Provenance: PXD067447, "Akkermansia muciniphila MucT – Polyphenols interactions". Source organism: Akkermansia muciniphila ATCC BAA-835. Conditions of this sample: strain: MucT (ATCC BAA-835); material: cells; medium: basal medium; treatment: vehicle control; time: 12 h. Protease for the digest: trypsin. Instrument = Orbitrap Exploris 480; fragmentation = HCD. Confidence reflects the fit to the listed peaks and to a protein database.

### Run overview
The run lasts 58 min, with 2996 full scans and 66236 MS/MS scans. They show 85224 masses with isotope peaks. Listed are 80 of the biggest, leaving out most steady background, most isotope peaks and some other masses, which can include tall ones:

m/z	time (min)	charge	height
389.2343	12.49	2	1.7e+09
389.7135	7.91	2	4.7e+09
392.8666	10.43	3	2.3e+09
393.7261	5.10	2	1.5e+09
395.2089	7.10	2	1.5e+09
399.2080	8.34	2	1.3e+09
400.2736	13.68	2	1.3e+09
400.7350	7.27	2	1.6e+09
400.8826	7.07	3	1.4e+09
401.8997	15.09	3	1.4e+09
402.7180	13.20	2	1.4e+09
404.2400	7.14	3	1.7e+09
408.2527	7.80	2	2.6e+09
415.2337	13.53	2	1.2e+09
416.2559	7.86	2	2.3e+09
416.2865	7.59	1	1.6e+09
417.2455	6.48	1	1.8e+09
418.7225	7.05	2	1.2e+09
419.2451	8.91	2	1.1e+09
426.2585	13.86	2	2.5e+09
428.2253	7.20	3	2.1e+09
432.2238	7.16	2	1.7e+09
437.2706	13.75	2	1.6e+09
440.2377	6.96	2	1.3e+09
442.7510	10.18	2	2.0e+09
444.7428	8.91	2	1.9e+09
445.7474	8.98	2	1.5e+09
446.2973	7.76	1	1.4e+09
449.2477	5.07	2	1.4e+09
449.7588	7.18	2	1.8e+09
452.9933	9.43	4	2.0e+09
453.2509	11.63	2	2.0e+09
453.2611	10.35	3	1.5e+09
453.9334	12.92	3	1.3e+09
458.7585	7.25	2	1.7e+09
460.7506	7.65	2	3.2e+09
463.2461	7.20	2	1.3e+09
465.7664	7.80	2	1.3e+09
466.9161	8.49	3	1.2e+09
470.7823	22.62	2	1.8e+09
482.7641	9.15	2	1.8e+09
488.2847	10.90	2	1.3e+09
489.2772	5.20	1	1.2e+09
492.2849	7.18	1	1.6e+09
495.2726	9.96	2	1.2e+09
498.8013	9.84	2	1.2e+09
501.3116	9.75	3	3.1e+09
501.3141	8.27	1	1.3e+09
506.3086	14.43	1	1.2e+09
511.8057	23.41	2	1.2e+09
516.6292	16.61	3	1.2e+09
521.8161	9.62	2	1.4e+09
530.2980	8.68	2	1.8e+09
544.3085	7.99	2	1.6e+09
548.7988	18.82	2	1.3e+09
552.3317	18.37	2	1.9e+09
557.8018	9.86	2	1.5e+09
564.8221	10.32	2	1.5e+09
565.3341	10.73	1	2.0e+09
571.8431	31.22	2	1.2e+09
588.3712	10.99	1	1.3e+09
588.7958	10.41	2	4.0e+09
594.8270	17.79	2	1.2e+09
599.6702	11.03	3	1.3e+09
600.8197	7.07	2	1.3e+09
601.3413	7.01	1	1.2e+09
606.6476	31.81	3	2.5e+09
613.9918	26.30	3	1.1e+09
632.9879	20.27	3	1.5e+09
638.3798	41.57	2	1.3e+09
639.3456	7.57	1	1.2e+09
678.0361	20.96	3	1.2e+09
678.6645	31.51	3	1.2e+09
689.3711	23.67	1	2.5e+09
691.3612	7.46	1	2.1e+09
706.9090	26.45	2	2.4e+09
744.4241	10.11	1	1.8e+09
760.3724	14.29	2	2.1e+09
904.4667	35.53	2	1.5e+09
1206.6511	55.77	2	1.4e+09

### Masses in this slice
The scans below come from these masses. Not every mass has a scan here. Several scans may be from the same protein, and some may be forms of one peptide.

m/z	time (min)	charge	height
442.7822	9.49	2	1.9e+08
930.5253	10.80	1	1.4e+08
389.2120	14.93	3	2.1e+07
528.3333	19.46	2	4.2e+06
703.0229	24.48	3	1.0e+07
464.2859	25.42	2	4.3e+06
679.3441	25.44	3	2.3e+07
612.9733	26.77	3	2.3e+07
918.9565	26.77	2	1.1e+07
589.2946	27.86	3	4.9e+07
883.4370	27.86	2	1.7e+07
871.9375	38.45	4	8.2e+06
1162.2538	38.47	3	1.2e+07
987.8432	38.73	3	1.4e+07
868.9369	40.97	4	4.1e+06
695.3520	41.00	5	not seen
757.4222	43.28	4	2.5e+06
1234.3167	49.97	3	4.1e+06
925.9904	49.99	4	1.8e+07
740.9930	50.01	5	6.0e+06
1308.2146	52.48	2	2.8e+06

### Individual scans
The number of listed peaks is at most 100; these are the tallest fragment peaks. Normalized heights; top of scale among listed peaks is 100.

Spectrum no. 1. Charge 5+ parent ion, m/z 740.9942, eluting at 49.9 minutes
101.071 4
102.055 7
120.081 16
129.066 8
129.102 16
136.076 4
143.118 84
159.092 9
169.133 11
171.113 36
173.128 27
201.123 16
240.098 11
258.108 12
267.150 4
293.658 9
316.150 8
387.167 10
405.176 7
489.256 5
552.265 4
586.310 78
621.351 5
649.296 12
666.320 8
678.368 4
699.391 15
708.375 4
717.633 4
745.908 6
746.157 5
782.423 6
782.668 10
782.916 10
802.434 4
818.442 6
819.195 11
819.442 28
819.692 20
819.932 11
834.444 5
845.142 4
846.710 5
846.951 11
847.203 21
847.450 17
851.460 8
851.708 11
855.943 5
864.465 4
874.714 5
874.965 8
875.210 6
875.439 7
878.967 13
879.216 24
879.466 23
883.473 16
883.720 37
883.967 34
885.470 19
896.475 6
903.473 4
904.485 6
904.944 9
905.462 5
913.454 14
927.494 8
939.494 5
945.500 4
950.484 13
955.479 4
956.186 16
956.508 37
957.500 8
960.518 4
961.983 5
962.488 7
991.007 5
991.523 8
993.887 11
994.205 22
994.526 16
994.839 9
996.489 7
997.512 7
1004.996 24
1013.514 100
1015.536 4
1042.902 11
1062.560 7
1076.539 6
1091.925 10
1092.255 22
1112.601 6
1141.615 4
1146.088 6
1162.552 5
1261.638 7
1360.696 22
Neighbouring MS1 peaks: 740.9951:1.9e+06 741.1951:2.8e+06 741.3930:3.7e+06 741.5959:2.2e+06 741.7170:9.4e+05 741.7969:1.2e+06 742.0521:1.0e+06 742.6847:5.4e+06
Possible sequences:
- AVEQFFISMDKLRPQALEEIDKVQWLPAWGR [firm]
Source protein: Isoleucine--tRNA ligase (ileS, B2UM84)
Labelled peaks:
1013.51 y8
143.12 a2
586.31 y5
171.11 b2
1092.26 y27^3 iso1
885.47 y7
120.08 F immonium
883.47 y22^3
956.19 y24^3
699.39 y6
1042.90 y26^3
993.89 y25^3
387.17 int EQF-18
1091.93 y27^3
293.66 y5^2
159.09 W immonium
102.06 E immonium
996.49 y8-17
405.18 int EQF
1112.60 y9
939.49 b24^3
489.26 y4
678.37 y11^2
845.14 y21^3
802.43 y20^3
101.07 Q immonium

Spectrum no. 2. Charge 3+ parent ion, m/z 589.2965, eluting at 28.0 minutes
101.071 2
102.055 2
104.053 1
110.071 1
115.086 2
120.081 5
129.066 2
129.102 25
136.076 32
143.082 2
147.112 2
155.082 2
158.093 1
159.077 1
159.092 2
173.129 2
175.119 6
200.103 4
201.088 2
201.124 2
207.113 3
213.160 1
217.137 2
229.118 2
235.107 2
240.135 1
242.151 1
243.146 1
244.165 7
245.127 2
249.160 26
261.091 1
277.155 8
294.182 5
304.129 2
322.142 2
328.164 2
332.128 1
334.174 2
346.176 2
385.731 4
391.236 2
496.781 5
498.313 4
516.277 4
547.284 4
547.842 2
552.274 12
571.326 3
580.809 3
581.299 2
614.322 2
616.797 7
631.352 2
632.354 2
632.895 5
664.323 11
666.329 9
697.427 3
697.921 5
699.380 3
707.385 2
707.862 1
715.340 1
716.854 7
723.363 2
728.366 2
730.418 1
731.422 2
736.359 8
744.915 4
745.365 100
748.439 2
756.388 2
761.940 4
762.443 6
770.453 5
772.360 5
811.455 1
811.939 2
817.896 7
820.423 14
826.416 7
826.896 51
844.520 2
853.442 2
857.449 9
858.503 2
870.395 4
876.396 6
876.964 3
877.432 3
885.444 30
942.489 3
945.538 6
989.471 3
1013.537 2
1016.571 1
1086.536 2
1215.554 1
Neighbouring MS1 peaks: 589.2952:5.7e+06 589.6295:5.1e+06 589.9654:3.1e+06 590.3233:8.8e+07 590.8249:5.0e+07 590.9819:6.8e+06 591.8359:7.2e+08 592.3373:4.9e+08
Possible sequences:
- IYGTVEARPDWCISR [firm]
Source protein: Isoleucine--tRNA ligase (ileS, B2UM84)
Labelled peaks:
745.37 y13^2
826.90 y14^2
136.08 Y immonium
249.16 a2
552.27 y9^2
664.32 y5
666.33 y11^2
736.36 y13-18^2
277.16 b2
716.85 y12^2
616.80 y10^2
817.90 y14-18^2
175.12 y1
876.40 y7
516.28 b5-18
173.13 int TV-28
322.14 int YGT
229.12 int VE
201.12 int TV
201.09 int EA
304.13 int YGT-18
102.06 E immonium
245.13 y2-17
159.09 W immonium
334.17 b3
158.09 y1-17
1215.55 y10-17
159.08 int GT

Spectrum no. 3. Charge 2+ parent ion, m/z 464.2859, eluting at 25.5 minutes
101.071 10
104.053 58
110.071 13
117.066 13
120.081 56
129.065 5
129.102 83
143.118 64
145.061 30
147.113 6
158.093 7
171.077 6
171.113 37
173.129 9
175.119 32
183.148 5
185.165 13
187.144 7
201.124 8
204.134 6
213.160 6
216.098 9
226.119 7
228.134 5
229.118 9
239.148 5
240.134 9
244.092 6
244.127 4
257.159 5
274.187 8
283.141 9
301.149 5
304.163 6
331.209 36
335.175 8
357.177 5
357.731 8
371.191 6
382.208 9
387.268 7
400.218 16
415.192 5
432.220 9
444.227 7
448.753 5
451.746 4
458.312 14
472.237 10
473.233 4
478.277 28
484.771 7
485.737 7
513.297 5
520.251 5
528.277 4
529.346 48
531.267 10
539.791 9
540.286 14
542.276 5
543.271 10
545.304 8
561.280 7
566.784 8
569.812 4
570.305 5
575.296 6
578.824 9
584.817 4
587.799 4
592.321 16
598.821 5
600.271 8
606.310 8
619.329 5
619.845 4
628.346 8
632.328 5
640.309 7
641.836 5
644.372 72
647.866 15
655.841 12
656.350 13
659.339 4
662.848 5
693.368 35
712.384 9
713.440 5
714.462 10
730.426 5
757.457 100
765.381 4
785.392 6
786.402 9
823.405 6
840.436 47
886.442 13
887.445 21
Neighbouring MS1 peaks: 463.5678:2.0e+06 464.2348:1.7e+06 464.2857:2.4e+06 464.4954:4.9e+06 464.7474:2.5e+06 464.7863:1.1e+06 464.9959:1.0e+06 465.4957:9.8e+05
Possible sequences:
- AVLDAALVR [firm]
Source protein: Isoleucine--tRNA ligase (ileS, B2UM84)
Labelled peaks:
757.46 y7
644.37 y6
143.12 a2
529.35 y5
171.11 b2
175.12 y1
458.31 y4
274.19 y2
158.09 y1-17
387.27 y3
371.19 int LDAA
257.16 y2-17
Likely interfering peptide: SGASSLTELAHMGK, charge 3, m/z 463.57; its peaks: b2 145.06, y1 147.11, y2 204.13, b3 216.10, y3 335.18, y4 472.24, y5 543.27, y6 656.35, y7 785.39, y8 886.44

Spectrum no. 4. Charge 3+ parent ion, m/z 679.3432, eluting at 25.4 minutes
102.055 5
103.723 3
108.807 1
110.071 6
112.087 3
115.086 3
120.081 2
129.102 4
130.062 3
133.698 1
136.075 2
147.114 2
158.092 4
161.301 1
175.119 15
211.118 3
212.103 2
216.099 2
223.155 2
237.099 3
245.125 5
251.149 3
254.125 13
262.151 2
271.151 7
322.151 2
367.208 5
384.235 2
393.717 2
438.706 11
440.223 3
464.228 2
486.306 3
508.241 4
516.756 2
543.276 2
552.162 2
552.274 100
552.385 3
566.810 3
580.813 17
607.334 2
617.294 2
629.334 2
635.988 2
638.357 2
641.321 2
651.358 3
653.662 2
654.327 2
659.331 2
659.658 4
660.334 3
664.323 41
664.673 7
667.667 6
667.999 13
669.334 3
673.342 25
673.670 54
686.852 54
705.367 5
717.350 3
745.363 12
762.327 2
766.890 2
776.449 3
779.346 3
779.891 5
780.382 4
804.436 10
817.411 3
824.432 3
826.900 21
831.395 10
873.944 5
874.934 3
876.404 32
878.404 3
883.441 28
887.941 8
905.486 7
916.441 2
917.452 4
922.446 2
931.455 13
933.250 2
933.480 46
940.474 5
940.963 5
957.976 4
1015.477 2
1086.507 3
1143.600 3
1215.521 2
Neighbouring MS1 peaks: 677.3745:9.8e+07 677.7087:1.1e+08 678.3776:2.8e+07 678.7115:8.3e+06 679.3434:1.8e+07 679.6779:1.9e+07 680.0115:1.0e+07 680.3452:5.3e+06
Against scan 2, the neutral mass is about 270.14 Da heavier. Recurring here: that scan's y1, y5, y7, y9^2, y13^2 and y14^2.
Possible sequences:
- NRIYGTVEARPDWCISR [firm]
Source protein: Isoleucine--tRNA ligase (ileS, B2UM84)
Labelled peaks:
552.27 y9^2
673.67 parent-17^3
686.85 b12^2
933.48 b8
664.32 y5
876.40 y7
883.44 y15^2
673.34 parent-18^3
826.90 y14^2
580.81 b10^2
175.12 y1
254.13 b2-17
931.46 b16^2
745.36 y13^2
438.71 y7^2
804.44 b7
831.40 b14^2
887.94 b15^2
905.49 a8
271.15 b2
779.89 b13^2
367.21 b3-17
705.37 b6
245.13 y2-17
102.06 E immonium
508.24 y8-17^2
158.09 y1-17
112.09 R-17 immonium
1143.60 b10-17
1086.51 y9-17
779.35 y6
440.22 int ARPD
1015.48 y8-17
136.08 Y immonium
384.24 b3
762.33 y6-17
922.45 b16-18^2
516.76 y8^2
393.72 b7-18^2
262.15 y2
629.33 b11^2

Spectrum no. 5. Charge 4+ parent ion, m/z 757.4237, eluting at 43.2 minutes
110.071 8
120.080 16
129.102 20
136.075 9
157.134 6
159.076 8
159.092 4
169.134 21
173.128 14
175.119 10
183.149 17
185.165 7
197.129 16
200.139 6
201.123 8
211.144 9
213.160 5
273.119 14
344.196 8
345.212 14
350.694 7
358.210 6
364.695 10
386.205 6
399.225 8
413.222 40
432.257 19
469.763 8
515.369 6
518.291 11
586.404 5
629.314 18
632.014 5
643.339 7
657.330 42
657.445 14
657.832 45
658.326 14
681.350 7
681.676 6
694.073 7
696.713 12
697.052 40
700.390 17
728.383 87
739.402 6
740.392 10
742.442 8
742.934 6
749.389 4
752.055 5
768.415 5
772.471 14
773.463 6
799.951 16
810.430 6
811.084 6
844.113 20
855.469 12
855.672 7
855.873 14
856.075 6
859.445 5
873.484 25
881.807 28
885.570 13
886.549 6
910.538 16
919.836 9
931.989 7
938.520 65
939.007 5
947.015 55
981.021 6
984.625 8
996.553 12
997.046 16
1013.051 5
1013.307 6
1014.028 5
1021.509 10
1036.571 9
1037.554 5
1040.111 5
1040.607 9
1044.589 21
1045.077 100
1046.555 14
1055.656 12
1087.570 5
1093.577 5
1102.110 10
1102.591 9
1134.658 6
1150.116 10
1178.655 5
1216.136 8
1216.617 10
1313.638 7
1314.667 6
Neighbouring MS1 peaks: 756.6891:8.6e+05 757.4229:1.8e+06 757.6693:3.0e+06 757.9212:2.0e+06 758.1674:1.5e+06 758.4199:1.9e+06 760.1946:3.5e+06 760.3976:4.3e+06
Possible sequences:
- QRTWGVPLPVFFDENGKAVLDAALVRK [firm]
Source protein: Isoleucine--tRNA ligase (ileS, B2UM84)
Labelled peaks:
1045.08 y19^2
728.38 b6
938.52 b8
947.02 y17^2
697.05 y19^3
413.22 b7^2
873.48 y16^2
169.13 int VP-28
129.10 y1-18
629.31 b5
700.39 a6
183.15 int PL-28
799.95 y15^2
197.13 int VP
120.08 F immonium
657.45 y6
772.47 y7
996.55 y18^2
1055.66 y10
518.29 b9^2
364.70 b6^2
211.14 int PL
1036.57 y19-17^2
742.44 y14^2
984.63 y9
344.20 int PVF
469.76 b8^2
399.23 int AVLD
185.17 int VL-28
681.68 b18^3
1134.66 b10
200.14 int KA
515.37 y4
586.40 y5
213.16 int VL
159.09 W immonium

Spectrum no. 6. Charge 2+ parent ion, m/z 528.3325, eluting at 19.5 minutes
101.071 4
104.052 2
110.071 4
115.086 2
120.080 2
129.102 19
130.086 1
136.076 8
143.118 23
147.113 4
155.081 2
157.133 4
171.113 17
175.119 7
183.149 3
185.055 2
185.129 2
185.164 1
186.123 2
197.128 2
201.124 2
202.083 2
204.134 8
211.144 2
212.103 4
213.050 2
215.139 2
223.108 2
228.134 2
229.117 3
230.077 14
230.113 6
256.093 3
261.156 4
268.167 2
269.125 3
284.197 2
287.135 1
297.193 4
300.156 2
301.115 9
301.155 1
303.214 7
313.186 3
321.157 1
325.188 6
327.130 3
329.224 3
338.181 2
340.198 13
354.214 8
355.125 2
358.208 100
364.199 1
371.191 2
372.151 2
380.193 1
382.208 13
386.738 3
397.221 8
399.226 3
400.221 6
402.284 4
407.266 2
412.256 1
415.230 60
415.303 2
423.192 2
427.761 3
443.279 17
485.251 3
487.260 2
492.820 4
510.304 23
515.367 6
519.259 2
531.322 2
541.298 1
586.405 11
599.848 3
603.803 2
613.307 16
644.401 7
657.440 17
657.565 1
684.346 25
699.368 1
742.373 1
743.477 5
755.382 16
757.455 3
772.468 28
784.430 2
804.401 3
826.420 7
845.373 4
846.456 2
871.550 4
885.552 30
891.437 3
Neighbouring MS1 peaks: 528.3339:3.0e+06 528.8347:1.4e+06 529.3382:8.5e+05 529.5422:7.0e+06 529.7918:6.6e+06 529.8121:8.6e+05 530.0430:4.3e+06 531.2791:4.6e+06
Relative to scan 3, the neutral mass is about 128.09 Da heavier. The peaks in common include that scan's b2. Shifted by that mass: that scan's y1 to 303.21 (y2 here), y2 to 402.28 (y3 here), y3 to 515.37 (y4 here), y4 to 586.41 (y5 here), y5 to 657.44 (y6 here).
Possible sequences:
- AVLDAALVRK [firm]
Source protein: Isoleucine--tRNA ligase (ileS, B2UM84)
Labelled peaks:
885.55 y8
772.47 y7
143.12 a2
129.10 y1-18
171.11 b2
657.44 y6
443.28 y8^2
586.41 y5
303.21 y2
515.37 y4
147.11 y1
402.28 y3
386.74 y7^2
329.22 y6^2
399.23 b4
300.16 int LDA
284.20 b3
371.19 int LDAA
130.09 y1-17
541.30 b6
Likely interfering peptide: DNAAAGAFYR, charge 2, m/z 528.25; its peaks: y1 175.12, b2 230.08, b3 301.12, y2 338.18, b4 372.15, y3 485.25, y5 613.31, y6 684.35, y7 755.38, y8 826.42

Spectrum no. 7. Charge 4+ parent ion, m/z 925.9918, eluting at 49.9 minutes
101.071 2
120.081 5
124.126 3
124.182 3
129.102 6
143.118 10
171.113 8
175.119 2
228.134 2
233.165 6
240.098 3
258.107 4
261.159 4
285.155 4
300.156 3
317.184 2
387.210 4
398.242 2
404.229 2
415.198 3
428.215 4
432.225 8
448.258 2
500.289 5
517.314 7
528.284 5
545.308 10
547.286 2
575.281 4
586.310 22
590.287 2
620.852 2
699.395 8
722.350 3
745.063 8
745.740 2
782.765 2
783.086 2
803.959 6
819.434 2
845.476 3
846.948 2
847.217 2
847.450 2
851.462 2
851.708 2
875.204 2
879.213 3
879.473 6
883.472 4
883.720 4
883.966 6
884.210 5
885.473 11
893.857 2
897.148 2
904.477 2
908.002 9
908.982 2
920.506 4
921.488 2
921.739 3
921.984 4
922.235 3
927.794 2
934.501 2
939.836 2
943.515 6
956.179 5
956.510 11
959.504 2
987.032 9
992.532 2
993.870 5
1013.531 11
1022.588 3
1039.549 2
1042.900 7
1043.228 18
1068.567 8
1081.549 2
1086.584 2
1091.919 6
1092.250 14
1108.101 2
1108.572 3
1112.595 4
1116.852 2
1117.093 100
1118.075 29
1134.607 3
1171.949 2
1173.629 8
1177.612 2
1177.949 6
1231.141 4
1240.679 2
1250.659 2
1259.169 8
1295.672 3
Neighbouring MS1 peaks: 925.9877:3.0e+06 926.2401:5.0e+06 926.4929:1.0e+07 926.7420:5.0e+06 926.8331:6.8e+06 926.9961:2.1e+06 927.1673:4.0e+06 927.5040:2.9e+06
The same neutral mass as scan 1, in a different charge state and at about the same time. Shared peaks include scan 1's y7, y8, y9, y22^3, y24^3, y25^3, y26^3 and y27^3.
Possible sequences:
- AVEQFFISMDKLRPQALEEIDKVQWLPAWGR [firm]
Source protein: Isoleucine--tRNA ligase (ileS, B2UM84)
Labelled peaks:
586.31 y5
1043.23 y26^3 iso1
1092.25 y27^3 iso1
956.51 y24^3 iso1
1013.53 y8
885.47 y7
143.12 a2
745.06 b19^3
699.40 y6
171.11 b2
1068.57 y18^2
1173.63 b20^2
1042.90 y26^3
1177.95 y29^3 iso1
1091.92 y27^3
993.87 y25^3
956.18 y24^3
120.08 F immonium
1112.60 y9
1231.14 b21^2
575.28 b5
921.98 parent-17^4 iso1
428.22 b4
920.51 y15^2
883.47 y22^3
300.16 b3
922.24 parent-17^4 iso2
1108.57 b19-17^2
722.35 b6
1134.61 y28^3
921.74 parent-17^4
175.12 y1
620.85 y10^2
1177.61 y29^3
921.49 parent-18^4
1240.68 y10
101.07 Q immonium
547.29 a5

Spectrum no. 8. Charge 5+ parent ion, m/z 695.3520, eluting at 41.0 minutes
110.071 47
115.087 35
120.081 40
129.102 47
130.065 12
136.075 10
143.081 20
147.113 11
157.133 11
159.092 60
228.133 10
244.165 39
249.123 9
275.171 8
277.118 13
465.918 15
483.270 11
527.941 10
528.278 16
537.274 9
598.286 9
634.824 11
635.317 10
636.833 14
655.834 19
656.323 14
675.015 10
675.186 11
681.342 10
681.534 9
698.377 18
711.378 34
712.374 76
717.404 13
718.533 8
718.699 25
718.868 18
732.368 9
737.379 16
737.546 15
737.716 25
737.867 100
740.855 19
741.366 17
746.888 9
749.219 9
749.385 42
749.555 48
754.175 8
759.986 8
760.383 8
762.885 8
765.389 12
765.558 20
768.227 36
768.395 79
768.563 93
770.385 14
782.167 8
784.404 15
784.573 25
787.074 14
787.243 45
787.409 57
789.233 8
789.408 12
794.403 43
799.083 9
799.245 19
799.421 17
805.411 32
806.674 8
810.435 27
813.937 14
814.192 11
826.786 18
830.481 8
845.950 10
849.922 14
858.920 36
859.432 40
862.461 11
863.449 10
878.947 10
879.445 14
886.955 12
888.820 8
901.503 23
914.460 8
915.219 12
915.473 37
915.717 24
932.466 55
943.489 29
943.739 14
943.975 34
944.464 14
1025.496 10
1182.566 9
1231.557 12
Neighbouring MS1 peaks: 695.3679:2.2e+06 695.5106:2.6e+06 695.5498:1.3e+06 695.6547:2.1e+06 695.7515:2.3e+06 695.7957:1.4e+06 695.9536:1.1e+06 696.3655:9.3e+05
Possible sequences:
- KIADMVEKHGSNIWFELSDEDLCERLGLPK [good]
Source protein: Isoleucine--tRNA ligase (ileS, B2UM84)
Labelled peaks:
737.87 y13^2
712.37 b13^2
159.09 W immonium
787.41 b7
932.47 y16^2
110.07 H immonium
129.10 y1-18
794.40 y14^2
120.08 F immonium
244.17 y2
858.92 y15^2
805.41 b14^2
655.83 b12^2
879.45 b15^2 iso1
849.92 y15-18^2
770.39 b7-17
636.83 y11^2
147.11 y1
1025.50 y17^2
878.95 b15^2
1182.57 y20^2
537.27 b14^3

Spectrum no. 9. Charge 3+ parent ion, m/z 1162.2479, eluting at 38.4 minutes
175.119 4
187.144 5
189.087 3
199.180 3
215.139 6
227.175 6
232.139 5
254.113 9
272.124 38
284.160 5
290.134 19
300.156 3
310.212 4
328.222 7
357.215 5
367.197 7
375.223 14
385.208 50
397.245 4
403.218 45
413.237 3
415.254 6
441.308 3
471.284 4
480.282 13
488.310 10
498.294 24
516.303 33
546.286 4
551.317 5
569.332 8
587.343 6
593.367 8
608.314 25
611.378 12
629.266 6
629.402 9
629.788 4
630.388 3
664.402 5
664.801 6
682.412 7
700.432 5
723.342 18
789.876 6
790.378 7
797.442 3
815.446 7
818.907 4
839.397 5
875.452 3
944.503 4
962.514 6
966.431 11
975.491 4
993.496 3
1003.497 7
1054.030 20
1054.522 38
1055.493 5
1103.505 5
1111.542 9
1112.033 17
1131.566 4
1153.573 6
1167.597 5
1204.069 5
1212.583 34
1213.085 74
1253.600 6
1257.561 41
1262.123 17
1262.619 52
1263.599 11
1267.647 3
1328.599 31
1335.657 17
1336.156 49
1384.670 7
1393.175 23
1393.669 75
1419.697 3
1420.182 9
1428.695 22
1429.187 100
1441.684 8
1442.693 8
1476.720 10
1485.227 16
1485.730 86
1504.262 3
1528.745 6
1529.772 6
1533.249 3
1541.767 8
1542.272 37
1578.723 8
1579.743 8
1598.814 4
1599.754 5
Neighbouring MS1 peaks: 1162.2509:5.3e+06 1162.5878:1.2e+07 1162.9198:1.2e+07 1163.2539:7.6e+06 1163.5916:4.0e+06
Possible sequences:
- TSTIILADFVTTDTGTGIVHIAPGHGADDYNVGR [firm]
Source protein: Isoleucine--tRNA ligase (ileS, B2UM84)
Labelled peaks:
1213.09 y24^2 iso1
385.21 b4-18
1336.16 y26^2 iso1
403.22 b4
1257.56 y12
272.12 b3-18
1212.58 y24^2
516.30 b5
1328.60 y13
608.31 y5
498.29 b5-18
1393.18 y27^2
1428.70 y28^2
1054.03 y21^2
290.13 b3
723.34 y6
1262.12 y25^2
1335.66 y26^2
1485.23 y29^2
375.22 a4
611.38 b6-18
966.43 y9
488.31 a5
1476.72 y29-17^2
1420.18 y28-17^2
1111.54 y22^2
1442.69 y14 iso1
1578.72 y15
1441.68 y14
1541.77 y30^2
790.38 y15^2 iso1
682.41 b7-18
1003.50 y20^2
328.22 int TII
1384.67 y27-17^2
815.45 b8
215.14 int TI
962.51 b9
415.25 int STII
227.18 int II
664.80 y13^2
789.88 y15^2
1253.60 y25-17^2
1204.07 y24-17^2
839.40 y16^2
1103.51 y10
187.14 int TI-28
700.43 b7
232.14 y2
310.21 int TII-18
175.12 y1
944.50 b9-18
199.18 int II-28
1419.70 y28-18^2
797.44 b8-18
300.16 int LAD
1533.25 y30-17^2
441.31 int TIIL
189.09 b2
413.24 int ILAD

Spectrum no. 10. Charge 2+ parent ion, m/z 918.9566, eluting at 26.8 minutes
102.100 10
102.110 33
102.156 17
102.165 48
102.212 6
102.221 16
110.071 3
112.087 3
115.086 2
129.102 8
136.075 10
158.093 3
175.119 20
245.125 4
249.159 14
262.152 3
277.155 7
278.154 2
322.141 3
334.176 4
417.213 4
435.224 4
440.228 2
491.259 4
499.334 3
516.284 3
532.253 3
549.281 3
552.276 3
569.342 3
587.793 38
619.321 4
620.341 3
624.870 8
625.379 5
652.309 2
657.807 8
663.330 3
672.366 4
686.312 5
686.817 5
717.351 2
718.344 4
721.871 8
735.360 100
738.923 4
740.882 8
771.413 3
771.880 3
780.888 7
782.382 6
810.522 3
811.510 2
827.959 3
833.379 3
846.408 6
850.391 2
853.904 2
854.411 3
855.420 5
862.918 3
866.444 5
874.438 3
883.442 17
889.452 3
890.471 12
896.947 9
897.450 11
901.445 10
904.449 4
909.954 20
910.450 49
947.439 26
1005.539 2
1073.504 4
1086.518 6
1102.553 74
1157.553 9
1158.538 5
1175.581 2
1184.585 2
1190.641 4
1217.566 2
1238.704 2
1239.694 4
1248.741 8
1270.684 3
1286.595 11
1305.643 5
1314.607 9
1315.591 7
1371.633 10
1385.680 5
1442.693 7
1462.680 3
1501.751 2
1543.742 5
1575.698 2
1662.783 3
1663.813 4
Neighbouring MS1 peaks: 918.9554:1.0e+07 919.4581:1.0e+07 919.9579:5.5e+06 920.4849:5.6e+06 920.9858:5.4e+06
Against scan 2, this peptide measures about 71.03 Da heavier. Shared peaks include scan 2's b2, b3 and y1. Moved by the same mass, divided by the ion's charge: scan 2's y5 to 735.36, y7 to 947.44, y9^2 to 587.79, y10^2 to 652.31, y13^2 to 780.89.
Possible sequences:
- IYGTVEARPDWC[Propionamide]ISR [good]
Source protein: Isoleucine--tRNA ligase (ileS, B2UM84)
Labelled peaks:
735.36 y5
1102.55 b10
910.45 parent-17^2
587.79 y9^2
947.44 y7
909.95 parent-18^2
175.12 y1
249.16 a2
890.47 b8
1286.60 y10-17
136.08 Y immonium
1157.55 y9-17
780.89 y13^2
277.16 b2
1086.52 y8-17
1543.74 y13-17
245.13 y2-17
435.22 b4
334.18 b3
417.21 b4-18
262.15 y2
771.88 y13-18^2
549.28 y4
1462.68 b12
516.28 b5-18
552.28 y8^2
158.09 y1-17
1662.78 b14
854.41 y14-17^2 iso1
112.09 R-17 immonium
322.14 int YGT
663.33 b6
532.25 y4-17
652.31 y10^2
717.35 y5-18
853.90 y14-17^2
850.39 y6
440.23 int ARPD

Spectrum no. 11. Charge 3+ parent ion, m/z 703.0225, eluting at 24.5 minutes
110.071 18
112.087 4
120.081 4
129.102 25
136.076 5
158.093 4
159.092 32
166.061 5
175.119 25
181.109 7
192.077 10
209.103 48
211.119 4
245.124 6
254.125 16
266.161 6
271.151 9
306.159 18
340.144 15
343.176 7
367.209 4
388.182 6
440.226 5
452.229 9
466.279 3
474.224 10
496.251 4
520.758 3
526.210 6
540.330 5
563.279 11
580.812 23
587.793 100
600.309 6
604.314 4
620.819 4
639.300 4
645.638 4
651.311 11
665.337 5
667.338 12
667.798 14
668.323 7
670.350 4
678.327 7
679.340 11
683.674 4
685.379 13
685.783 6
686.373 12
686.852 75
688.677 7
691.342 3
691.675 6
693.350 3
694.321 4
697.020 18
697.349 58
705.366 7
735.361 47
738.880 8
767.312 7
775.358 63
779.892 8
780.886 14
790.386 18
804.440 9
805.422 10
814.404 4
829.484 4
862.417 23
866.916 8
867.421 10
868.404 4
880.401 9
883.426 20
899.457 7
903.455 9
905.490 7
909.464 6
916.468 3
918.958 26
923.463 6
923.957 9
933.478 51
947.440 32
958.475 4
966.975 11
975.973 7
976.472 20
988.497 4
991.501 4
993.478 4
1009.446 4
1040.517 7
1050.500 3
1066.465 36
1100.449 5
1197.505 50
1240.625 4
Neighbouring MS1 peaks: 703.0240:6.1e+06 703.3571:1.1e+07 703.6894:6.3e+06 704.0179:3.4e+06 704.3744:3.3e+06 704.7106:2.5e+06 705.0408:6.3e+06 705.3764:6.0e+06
Compared with scan 4, this peptide measures about 71.04 Da heavier. Recurring here: that scan's b2, b6, b7, b8, b10^2, b12^2, b13^2 and y1. Moved by the same mass, divided by the ion's charge: that scan's b14^2 to 866.92, b15^2 to 923.46, b16^2 to 966.98, y5 to 735.36, y7 to 947.44.
Possible sequences:
- NRIYGTVEARPDWC[Propionamide]ISR [good]
Source protein: Isoleucine--tRNA ligase (ileS, B2UM84)
Labelled peaks:
587.79 y9^2
686.85 b12^2
697.35 parent-17^3
933.48 b8
735.36 y5
947.44 y7
159.09 W immonium
918.96 y15^2
175.12 y1
862.42 y14^2
580.81 b10^2
697.02 parent-18^3
254.13 b2-17
780.89 y13^2
966.98 b16^2
867.42 b14^2 iso1
474.22 y7^2
923.96 b15^2 iso1
271.15 b2
804.44 b7
779.89 b13^2
866.92 b14^2
705.37 b6
245.12 y2-17
923.46 b15^2
440.23 int ARPD
136.08 Y immonium
158.09 y1-17
620.82 b11-17^2
112.09 R-17 immonium
367.21 b3-17
988.50 y16-17^2

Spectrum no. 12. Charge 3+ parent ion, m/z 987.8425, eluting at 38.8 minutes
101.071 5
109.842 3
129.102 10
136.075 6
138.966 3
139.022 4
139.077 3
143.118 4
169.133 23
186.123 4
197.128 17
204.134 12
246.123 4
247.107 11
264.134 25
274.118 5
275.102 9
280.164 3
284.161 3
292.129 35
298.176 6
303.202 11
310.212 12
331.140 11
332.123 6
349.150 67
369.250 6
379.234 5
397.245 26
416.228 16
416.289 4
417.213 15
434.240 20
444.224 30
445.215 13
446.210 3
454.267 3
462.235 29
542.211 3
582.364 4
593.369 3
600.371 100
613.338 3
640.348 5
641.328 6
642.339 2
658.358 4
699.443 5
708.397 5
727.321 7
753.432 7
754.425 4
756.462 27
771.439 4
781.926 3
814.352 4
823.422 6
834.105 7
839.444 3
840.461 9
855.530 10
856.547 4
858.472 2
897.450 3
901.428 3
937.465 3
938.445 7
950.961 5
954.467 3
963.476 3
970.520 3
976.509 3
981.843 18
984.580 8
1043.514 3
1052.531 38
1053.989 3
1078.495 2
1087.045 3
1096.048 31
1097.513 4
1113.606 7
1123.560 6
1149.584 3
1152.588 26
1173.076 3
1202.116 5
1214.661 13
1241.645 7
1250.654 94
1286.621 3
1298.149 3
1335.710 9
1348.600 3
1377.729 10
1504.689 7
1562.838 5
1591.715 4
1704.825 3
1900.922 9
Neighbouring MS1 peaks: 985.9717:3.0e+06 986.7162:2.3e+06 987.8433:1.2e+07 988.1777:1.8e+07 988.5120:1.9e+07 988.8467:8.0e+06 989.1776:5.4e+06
Possible sequences:
- QYGLPVLSPVDDDGKYTEEVGVPSLVGK [firm]
Source protein: Isoleucine--tRNA ligase (ileS, B2UM84)
Labelled peaks:
600.37 y6
1250.65 y24^2
349.15 b3
1052.53 y20^2
292.13 b2
1096.05 y21^2
444.22 b4-18
462.24 b4
756.46 y8
1152.59 y22^2
397.25 int PVLS
264.13 a2
169.13 int PV-28
434.24 a4
981.84 parent-18^3
197.13 int PV
445.22 b4-17
1214.66 y12
204.13 y2
310.21 int LPV
303.20 y3
331.14 b3-18
129.10 y1-18
1377.73 y13
855.53 y9
275.10 b2-17
1335.71 y26^2
840.46 b8-18
984.58 y10
1113.61 y11
1241.65 y24-18^2
753.43 b7-18
641.33 b6-17
298.18 int LSP
332.12 b3-17
136.08 Y immonium
699.44 y7
101.07 a1
1202.12 y23^2
274.12 b2-18
640.35 b6-18
1562.84 y15
754.43 b7-17
186.12 y2-18
658.36 b6
416.29 y4
582.36 y6-18
771.44 b7
454.27 int PSLVG
1043.51 y20-18^2
1053.99 b19^2
954.47 y18^2
280.16 int LSP-18
593.37 int PVLSPV
284.16 int SPV
839.44 y16^2
781.93 y15^2
542.21 int PVDDD
1173.08 b22-17^2
1087.05 y21-18^2
858.47 b8

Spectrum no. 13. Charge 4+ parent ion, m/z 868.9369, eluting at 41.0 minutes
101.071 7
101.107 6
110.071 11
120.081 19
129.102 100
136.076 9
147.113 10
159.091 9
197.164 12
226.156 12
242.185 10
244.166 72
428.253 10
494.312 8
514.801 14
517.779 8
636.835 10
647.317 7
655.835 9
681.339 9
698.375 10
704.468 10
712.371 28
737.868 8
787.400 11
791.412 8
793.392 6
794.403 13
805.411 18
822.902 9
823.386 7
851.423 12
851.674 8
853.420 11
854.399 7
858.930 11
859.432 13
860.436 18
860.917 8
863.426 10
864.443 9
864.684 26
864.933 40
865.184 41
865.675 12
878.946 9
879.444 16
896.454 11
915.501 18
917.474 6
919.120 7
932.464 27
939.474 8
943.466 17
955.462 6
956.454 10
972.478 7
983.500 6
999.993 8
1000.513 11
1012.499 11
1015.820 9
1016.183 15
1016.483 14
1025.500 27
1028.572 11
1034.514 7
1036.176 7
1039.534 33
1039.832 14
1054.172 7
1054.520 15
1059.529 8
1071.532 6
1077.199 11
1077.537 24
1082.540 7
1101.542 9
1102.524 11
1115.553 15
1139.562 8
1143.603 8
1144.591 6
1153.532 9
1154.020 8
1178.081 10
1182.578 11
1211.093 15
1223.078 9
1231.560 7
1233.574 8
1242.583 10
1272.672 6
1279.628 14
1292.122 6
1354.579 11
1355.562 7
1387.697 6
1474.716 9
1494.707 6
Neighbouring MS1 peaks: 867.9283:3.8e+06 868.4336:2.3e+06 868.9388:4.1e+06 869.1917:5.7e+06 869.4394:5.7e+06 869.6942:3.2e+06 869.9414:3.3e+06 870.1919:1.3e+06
Same neutral mass as scan 8, in a different charge state and at about the same time. Recurring here: that scan's y2, y11^2, y13^2, y14^2, y15^2, y16^2, y17^2 and y20^2.
Possible sequences:
- KIADMVEKHGSNIWFELSDEDLCERLGLPK [firm]
Source protein: Isoleucine--tRNA ligase (ileS, B2UM84)
Labelled peaks:
129.10 y1-18
244.17 y2
865.18 parent-17^4 iso2
864.93 parent-17^4 iso1
712.37 b13^2
1025.50 y17^2
932.46 y16^2
864.68 parent-17^4
1077.54 b28^3 iso1
120.08 F immonium
805.41 b14^2
915.50 b8
943.47 b16^2
879.44 b15^2 iso1
1211.09 y21^2
1115.55 y29^3
514.80 y9^2
1279.63 b22^2
1016.48 y17-18^2
859.43 y15^2 iso1
794.40 y14^2
226.16 y2-18
110.07 H immonium
853.42 b22^3
1028.57 y9
1077.20 b28^3
787.40 b7
858.93 y15^2
1182.58 y20^2
147.11 y1
428.25 b4
242.19 b2
636.84 y11^2
878.95 b15^2
1474.72 y13
1015.82 y26^3
1223.08 b21^2
655.84 b12^2
159.09 W immonium
864.44 parent-18^4
1143.60 y10
999.99 b17^2
737.87 y13^2
517.78 b9-18^2
1054.17 y27^3
647.32 b12-17^2
1034.51 b18-18^2
1387.70 y12
101.11 a1
1272.67 y11

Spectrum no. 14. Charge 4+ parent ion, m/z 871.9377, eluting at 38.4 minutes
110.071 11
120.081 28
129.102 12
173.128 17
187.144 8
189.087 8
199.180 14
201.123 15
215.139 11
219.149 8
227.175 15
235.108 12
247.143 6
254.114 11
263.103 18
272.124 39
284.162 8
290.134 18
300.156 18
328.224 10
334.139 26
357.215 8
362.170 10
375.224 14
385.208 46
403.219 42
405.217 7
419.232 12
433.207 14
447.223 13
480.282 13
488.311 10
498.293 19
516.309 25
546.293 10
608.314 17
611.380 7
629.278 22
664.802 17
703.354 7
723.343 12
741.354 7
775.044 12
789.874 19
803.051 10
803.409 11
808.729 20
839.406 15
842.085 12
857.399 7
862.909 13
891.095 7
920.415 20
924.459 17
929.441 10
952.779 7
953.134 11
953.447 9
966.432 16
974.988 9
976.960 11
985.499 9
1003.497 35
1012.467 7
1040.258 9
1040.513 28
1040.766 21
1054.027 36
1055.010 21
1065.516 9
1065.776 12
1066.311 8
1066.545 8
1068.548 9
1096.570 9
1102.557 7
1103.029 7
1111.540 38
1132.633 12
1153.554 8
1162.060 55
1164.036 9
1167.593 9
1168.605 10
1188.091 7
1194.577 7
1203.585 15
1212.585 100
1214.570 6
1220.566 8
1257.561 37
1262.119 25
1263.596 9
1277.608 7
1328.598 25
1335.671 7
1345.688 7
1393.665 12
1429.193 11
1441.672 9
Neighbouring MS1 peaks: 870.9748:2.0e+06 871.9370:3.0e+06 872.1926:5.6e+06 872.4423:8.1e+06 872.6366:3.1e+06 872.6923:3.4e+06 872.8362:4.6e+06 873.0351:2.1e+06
The same neutral mass as scan 9, at another charge and at about the same time. Recurring here: scan 9's y15^2, y16^2, y20^2, y21^2, y22^2, y24^2, y25^2 and y26^2.
Possible sequences:
- TSTIILADFVTTDTGTGIVHIAPGHGADDYNVGR [firm]
Source protein: Isoleucine--tRNA ligase (ileS, B2UM84)
Labelled peaks:
1212.59 y24^2
1162.06 y23^2
385.21 b4-18
403.22 b4
272.12 b3-18
1111.54 y22^2
1257.56 y12
1054.03 y21^2
1003.50 y20^2
120.08 F immonium
334.14 int ADF
516.31 b5
1328.60 y13
1262.12 y25^2
629.28 y12^2
808.73 y24^3
498.29 b5-18
789.87 y15^2
290.13 b3
263.10 int DF
300.16 int LAD
664.80 y13^2
924.46 y18^2
608.31 y5
173.13 int VT-28
966.43 y9
227.18 int II
1203.59 y24-18^2
201.12 int VT
839.41 y16^2
375.22 a4
199.18 int II-28
433.21 int ADFV
447.22 int LADF
775.04 y23^3
723.34 y6
235.11 int DF-28
215.14 int TI
110.07 H immonium
328.22 int TII
362.17 y6^2
488.31 a5
974.99 y19^2
1441.67 y14
219.15 int FV-28
1153.55 y23-17^2
187.14 int TI-28
189.09 b2
741.35 y22^3
952.78 y28^3
611.38 b6-18
1335.67 y26^2
1103.03 y22-17^2
247.14 int FV

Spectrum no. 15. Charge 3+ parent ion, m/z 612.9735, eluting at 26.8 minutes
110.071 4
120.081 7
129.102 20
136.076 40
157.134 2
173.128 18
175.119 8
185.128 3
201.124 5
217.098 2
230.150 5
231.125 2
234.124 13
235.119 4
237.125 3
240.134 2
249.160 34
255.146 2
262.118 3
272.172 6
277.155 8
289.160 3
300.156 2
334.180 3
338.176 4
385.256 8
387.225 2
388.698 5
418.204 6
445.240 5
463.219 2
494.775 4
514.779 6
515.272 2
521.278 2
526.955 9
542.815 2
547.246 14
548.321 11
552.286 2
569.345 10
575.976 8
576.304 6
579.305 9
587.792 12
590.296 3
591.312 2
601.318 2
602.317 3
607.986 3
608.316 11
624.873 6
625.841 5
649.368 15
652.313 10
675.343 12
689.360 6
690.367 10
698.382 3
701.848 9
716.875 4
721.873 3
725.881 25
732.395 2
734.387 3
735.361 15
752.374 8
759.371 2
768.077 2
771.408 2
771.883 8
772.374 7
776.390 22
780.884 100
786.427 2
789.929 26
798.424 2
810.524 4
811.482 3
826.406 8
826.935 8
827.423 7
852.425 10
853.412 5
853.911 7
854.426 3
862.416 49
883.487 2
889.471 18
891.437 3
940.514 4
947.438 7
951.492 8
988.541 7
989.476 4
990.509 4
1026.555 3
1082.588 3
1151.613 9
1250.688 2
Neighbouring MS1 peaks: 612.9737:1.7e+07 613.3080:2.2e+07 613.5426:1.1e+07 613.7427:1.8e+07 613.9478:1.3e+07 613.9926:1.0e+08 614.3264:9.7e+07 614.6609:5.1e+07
Same neutral mass as scan 10, at another charge and at about the same time. Recurring here: that scan's b2, b3, y1, y5, y7, y9^2, y10^2 and y13^2.
Possible sequences:
- IYGTVEARPDWC[Propionamide]ISR [fair]
Source protein: Isoleucine--tRNA ligase (ileS, B2UM84), if the peptide is right
Labelled peaks:
780.88 y13^2
862.42 y14^2
136.08 Y immonium
249.16 a2
735.36 y5
587.79 y9^2
652.31 y10^2
701.85 y11^2
752.37 y12^2
175.12 y1
277.16 b2
771.88 y13-18^2
772.37 y13-17^2
853.91 y14-18^2 iso1
947.44 y7
853.41 y14-18^2
334.18 b3
300.16 int VEA

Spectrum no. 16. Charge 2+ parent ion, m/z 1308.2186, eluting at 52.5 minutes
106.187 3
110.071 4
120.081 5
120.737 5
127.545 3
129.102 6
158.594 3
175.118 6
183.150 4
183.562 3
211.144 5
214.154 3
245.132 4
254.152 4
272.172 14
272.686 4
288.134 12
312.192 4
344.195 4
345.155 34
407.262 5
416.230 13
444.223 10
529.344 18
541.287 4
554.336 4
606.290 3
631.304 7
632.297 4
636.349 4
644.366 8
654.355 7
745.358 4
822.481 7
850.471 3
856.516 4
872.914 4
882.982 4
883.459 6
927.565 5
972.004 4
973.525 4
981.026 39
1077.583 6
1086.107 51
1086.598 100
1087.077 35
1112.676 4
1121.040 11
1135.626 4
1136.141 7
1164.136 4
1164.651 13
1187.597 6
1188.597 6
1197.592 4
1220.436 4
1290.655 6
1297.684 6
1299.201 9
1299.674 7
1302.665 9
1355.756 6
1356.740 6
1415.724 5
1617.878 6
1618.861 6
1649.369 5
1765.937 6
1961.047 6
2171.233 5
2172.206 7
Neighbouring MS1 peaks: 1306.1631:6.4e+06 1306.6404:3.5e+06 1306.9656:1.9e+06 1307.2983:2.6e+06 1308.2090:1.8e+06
Possible sequences:
- TWGVPLPVFFDENGKAVLDAALVR as its M+1 isotope [good]
Source protein: Isoleucine--tRNA ligase (ileS, B2UM84)
Labelled peaks:
1086.11 y20^2
981.03 y18^2
345.16 b3
529.34 y5
416.23 a4
288.13 b2
444.22 b4
1299.20 parent-17^2
644.37 y6
654.36 b6
822.48 a8
1961.05 y18
1617.88 y15
1355.76 y13
1077.58 y20-17^2
175.12 y1
120.08 F immonium
211.14 int PL
407.26 int VPLP
927.57 y9
541.29 b5
344.20 int PVF
1164.14 y22^2
183.15 int PL-28
636.35 b6-18
882.98 y16^2
1135.63 y21^2
972.00 y18-18^2
856.52 y8
554.34 int PLPVF
1112.68 y11
606.29 int PVFFD
850.47 b8

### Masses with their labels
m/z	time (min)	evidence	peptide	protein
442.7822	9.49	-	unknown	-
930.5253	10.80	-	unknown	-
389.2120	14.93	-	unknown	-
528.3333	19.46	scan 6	AVLDAALVRK	ileS
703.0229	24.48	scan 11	NRIYGTVEARPDWC[Propionamide]ISR	ileS
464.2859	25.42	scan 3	AVLDAALVR	ileS
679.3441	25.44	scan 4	NRIYGTVEARPDWCISR	ileS
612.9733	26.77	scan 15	IYGTVEARPDWC[Propionamide]ISR (uncertain)	ileS, if the peptide is right
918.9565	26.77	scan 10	IYGTVEARPDWC[Propionamide]ISR	ileS
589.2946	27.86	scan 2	IYGTVEARPDWCISR	ileS
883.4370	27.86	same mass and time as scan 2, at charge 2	IYGTVEARPDWCISR	ileS
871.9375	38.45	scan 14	TSTIILADFVTTDTGTGIVHIAPGHGADDYNVGR	ileS
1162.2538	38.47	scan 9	TSTIILADFVTTDTGTGIVHIAPGHGADDYNVGR	ileS
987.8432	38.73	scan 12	QYGLPVLSPVDDDGKYTEEVGVPSLVGK	ileS
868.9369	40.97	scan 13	KIADMVEKHGSNIWFELSDEDLCERLGLPK	ileS
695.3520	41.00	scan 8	KIADMVEKHGSNIWFELSDEDLCERLGLPK	ileS
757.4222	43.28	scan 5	QRTWGVPLPVFFDENGKAVLDAALVRK	ileS
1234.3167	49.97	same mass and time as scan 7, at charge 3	AVEQFFISMDKLRPQALEEIDKVQWLPAWGR	ileS
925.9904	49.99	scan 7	AVEQFFISMDKLRPQALEEIDKVQWLPAWGR	ileS
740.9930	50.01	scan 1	AVEQFFISMDKLRPQALEEIDKVQWLPAWGR	ileS
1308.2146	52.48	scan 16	TWGVPLPVFFDENGKAVLDAALVR as its M+1 isotope	ileS

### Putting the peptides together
- Scans 1, 2, 3, 4, 5, 6, 7, 8, 9, 10, 11, 12, 13, 14 and 16: 10 peptides of Isoleucine--tRNA ligase (ileS, B2UM84). These scans cover residues 310-371 and 414-517 of its 909 residues. Scan 15 may belong here too.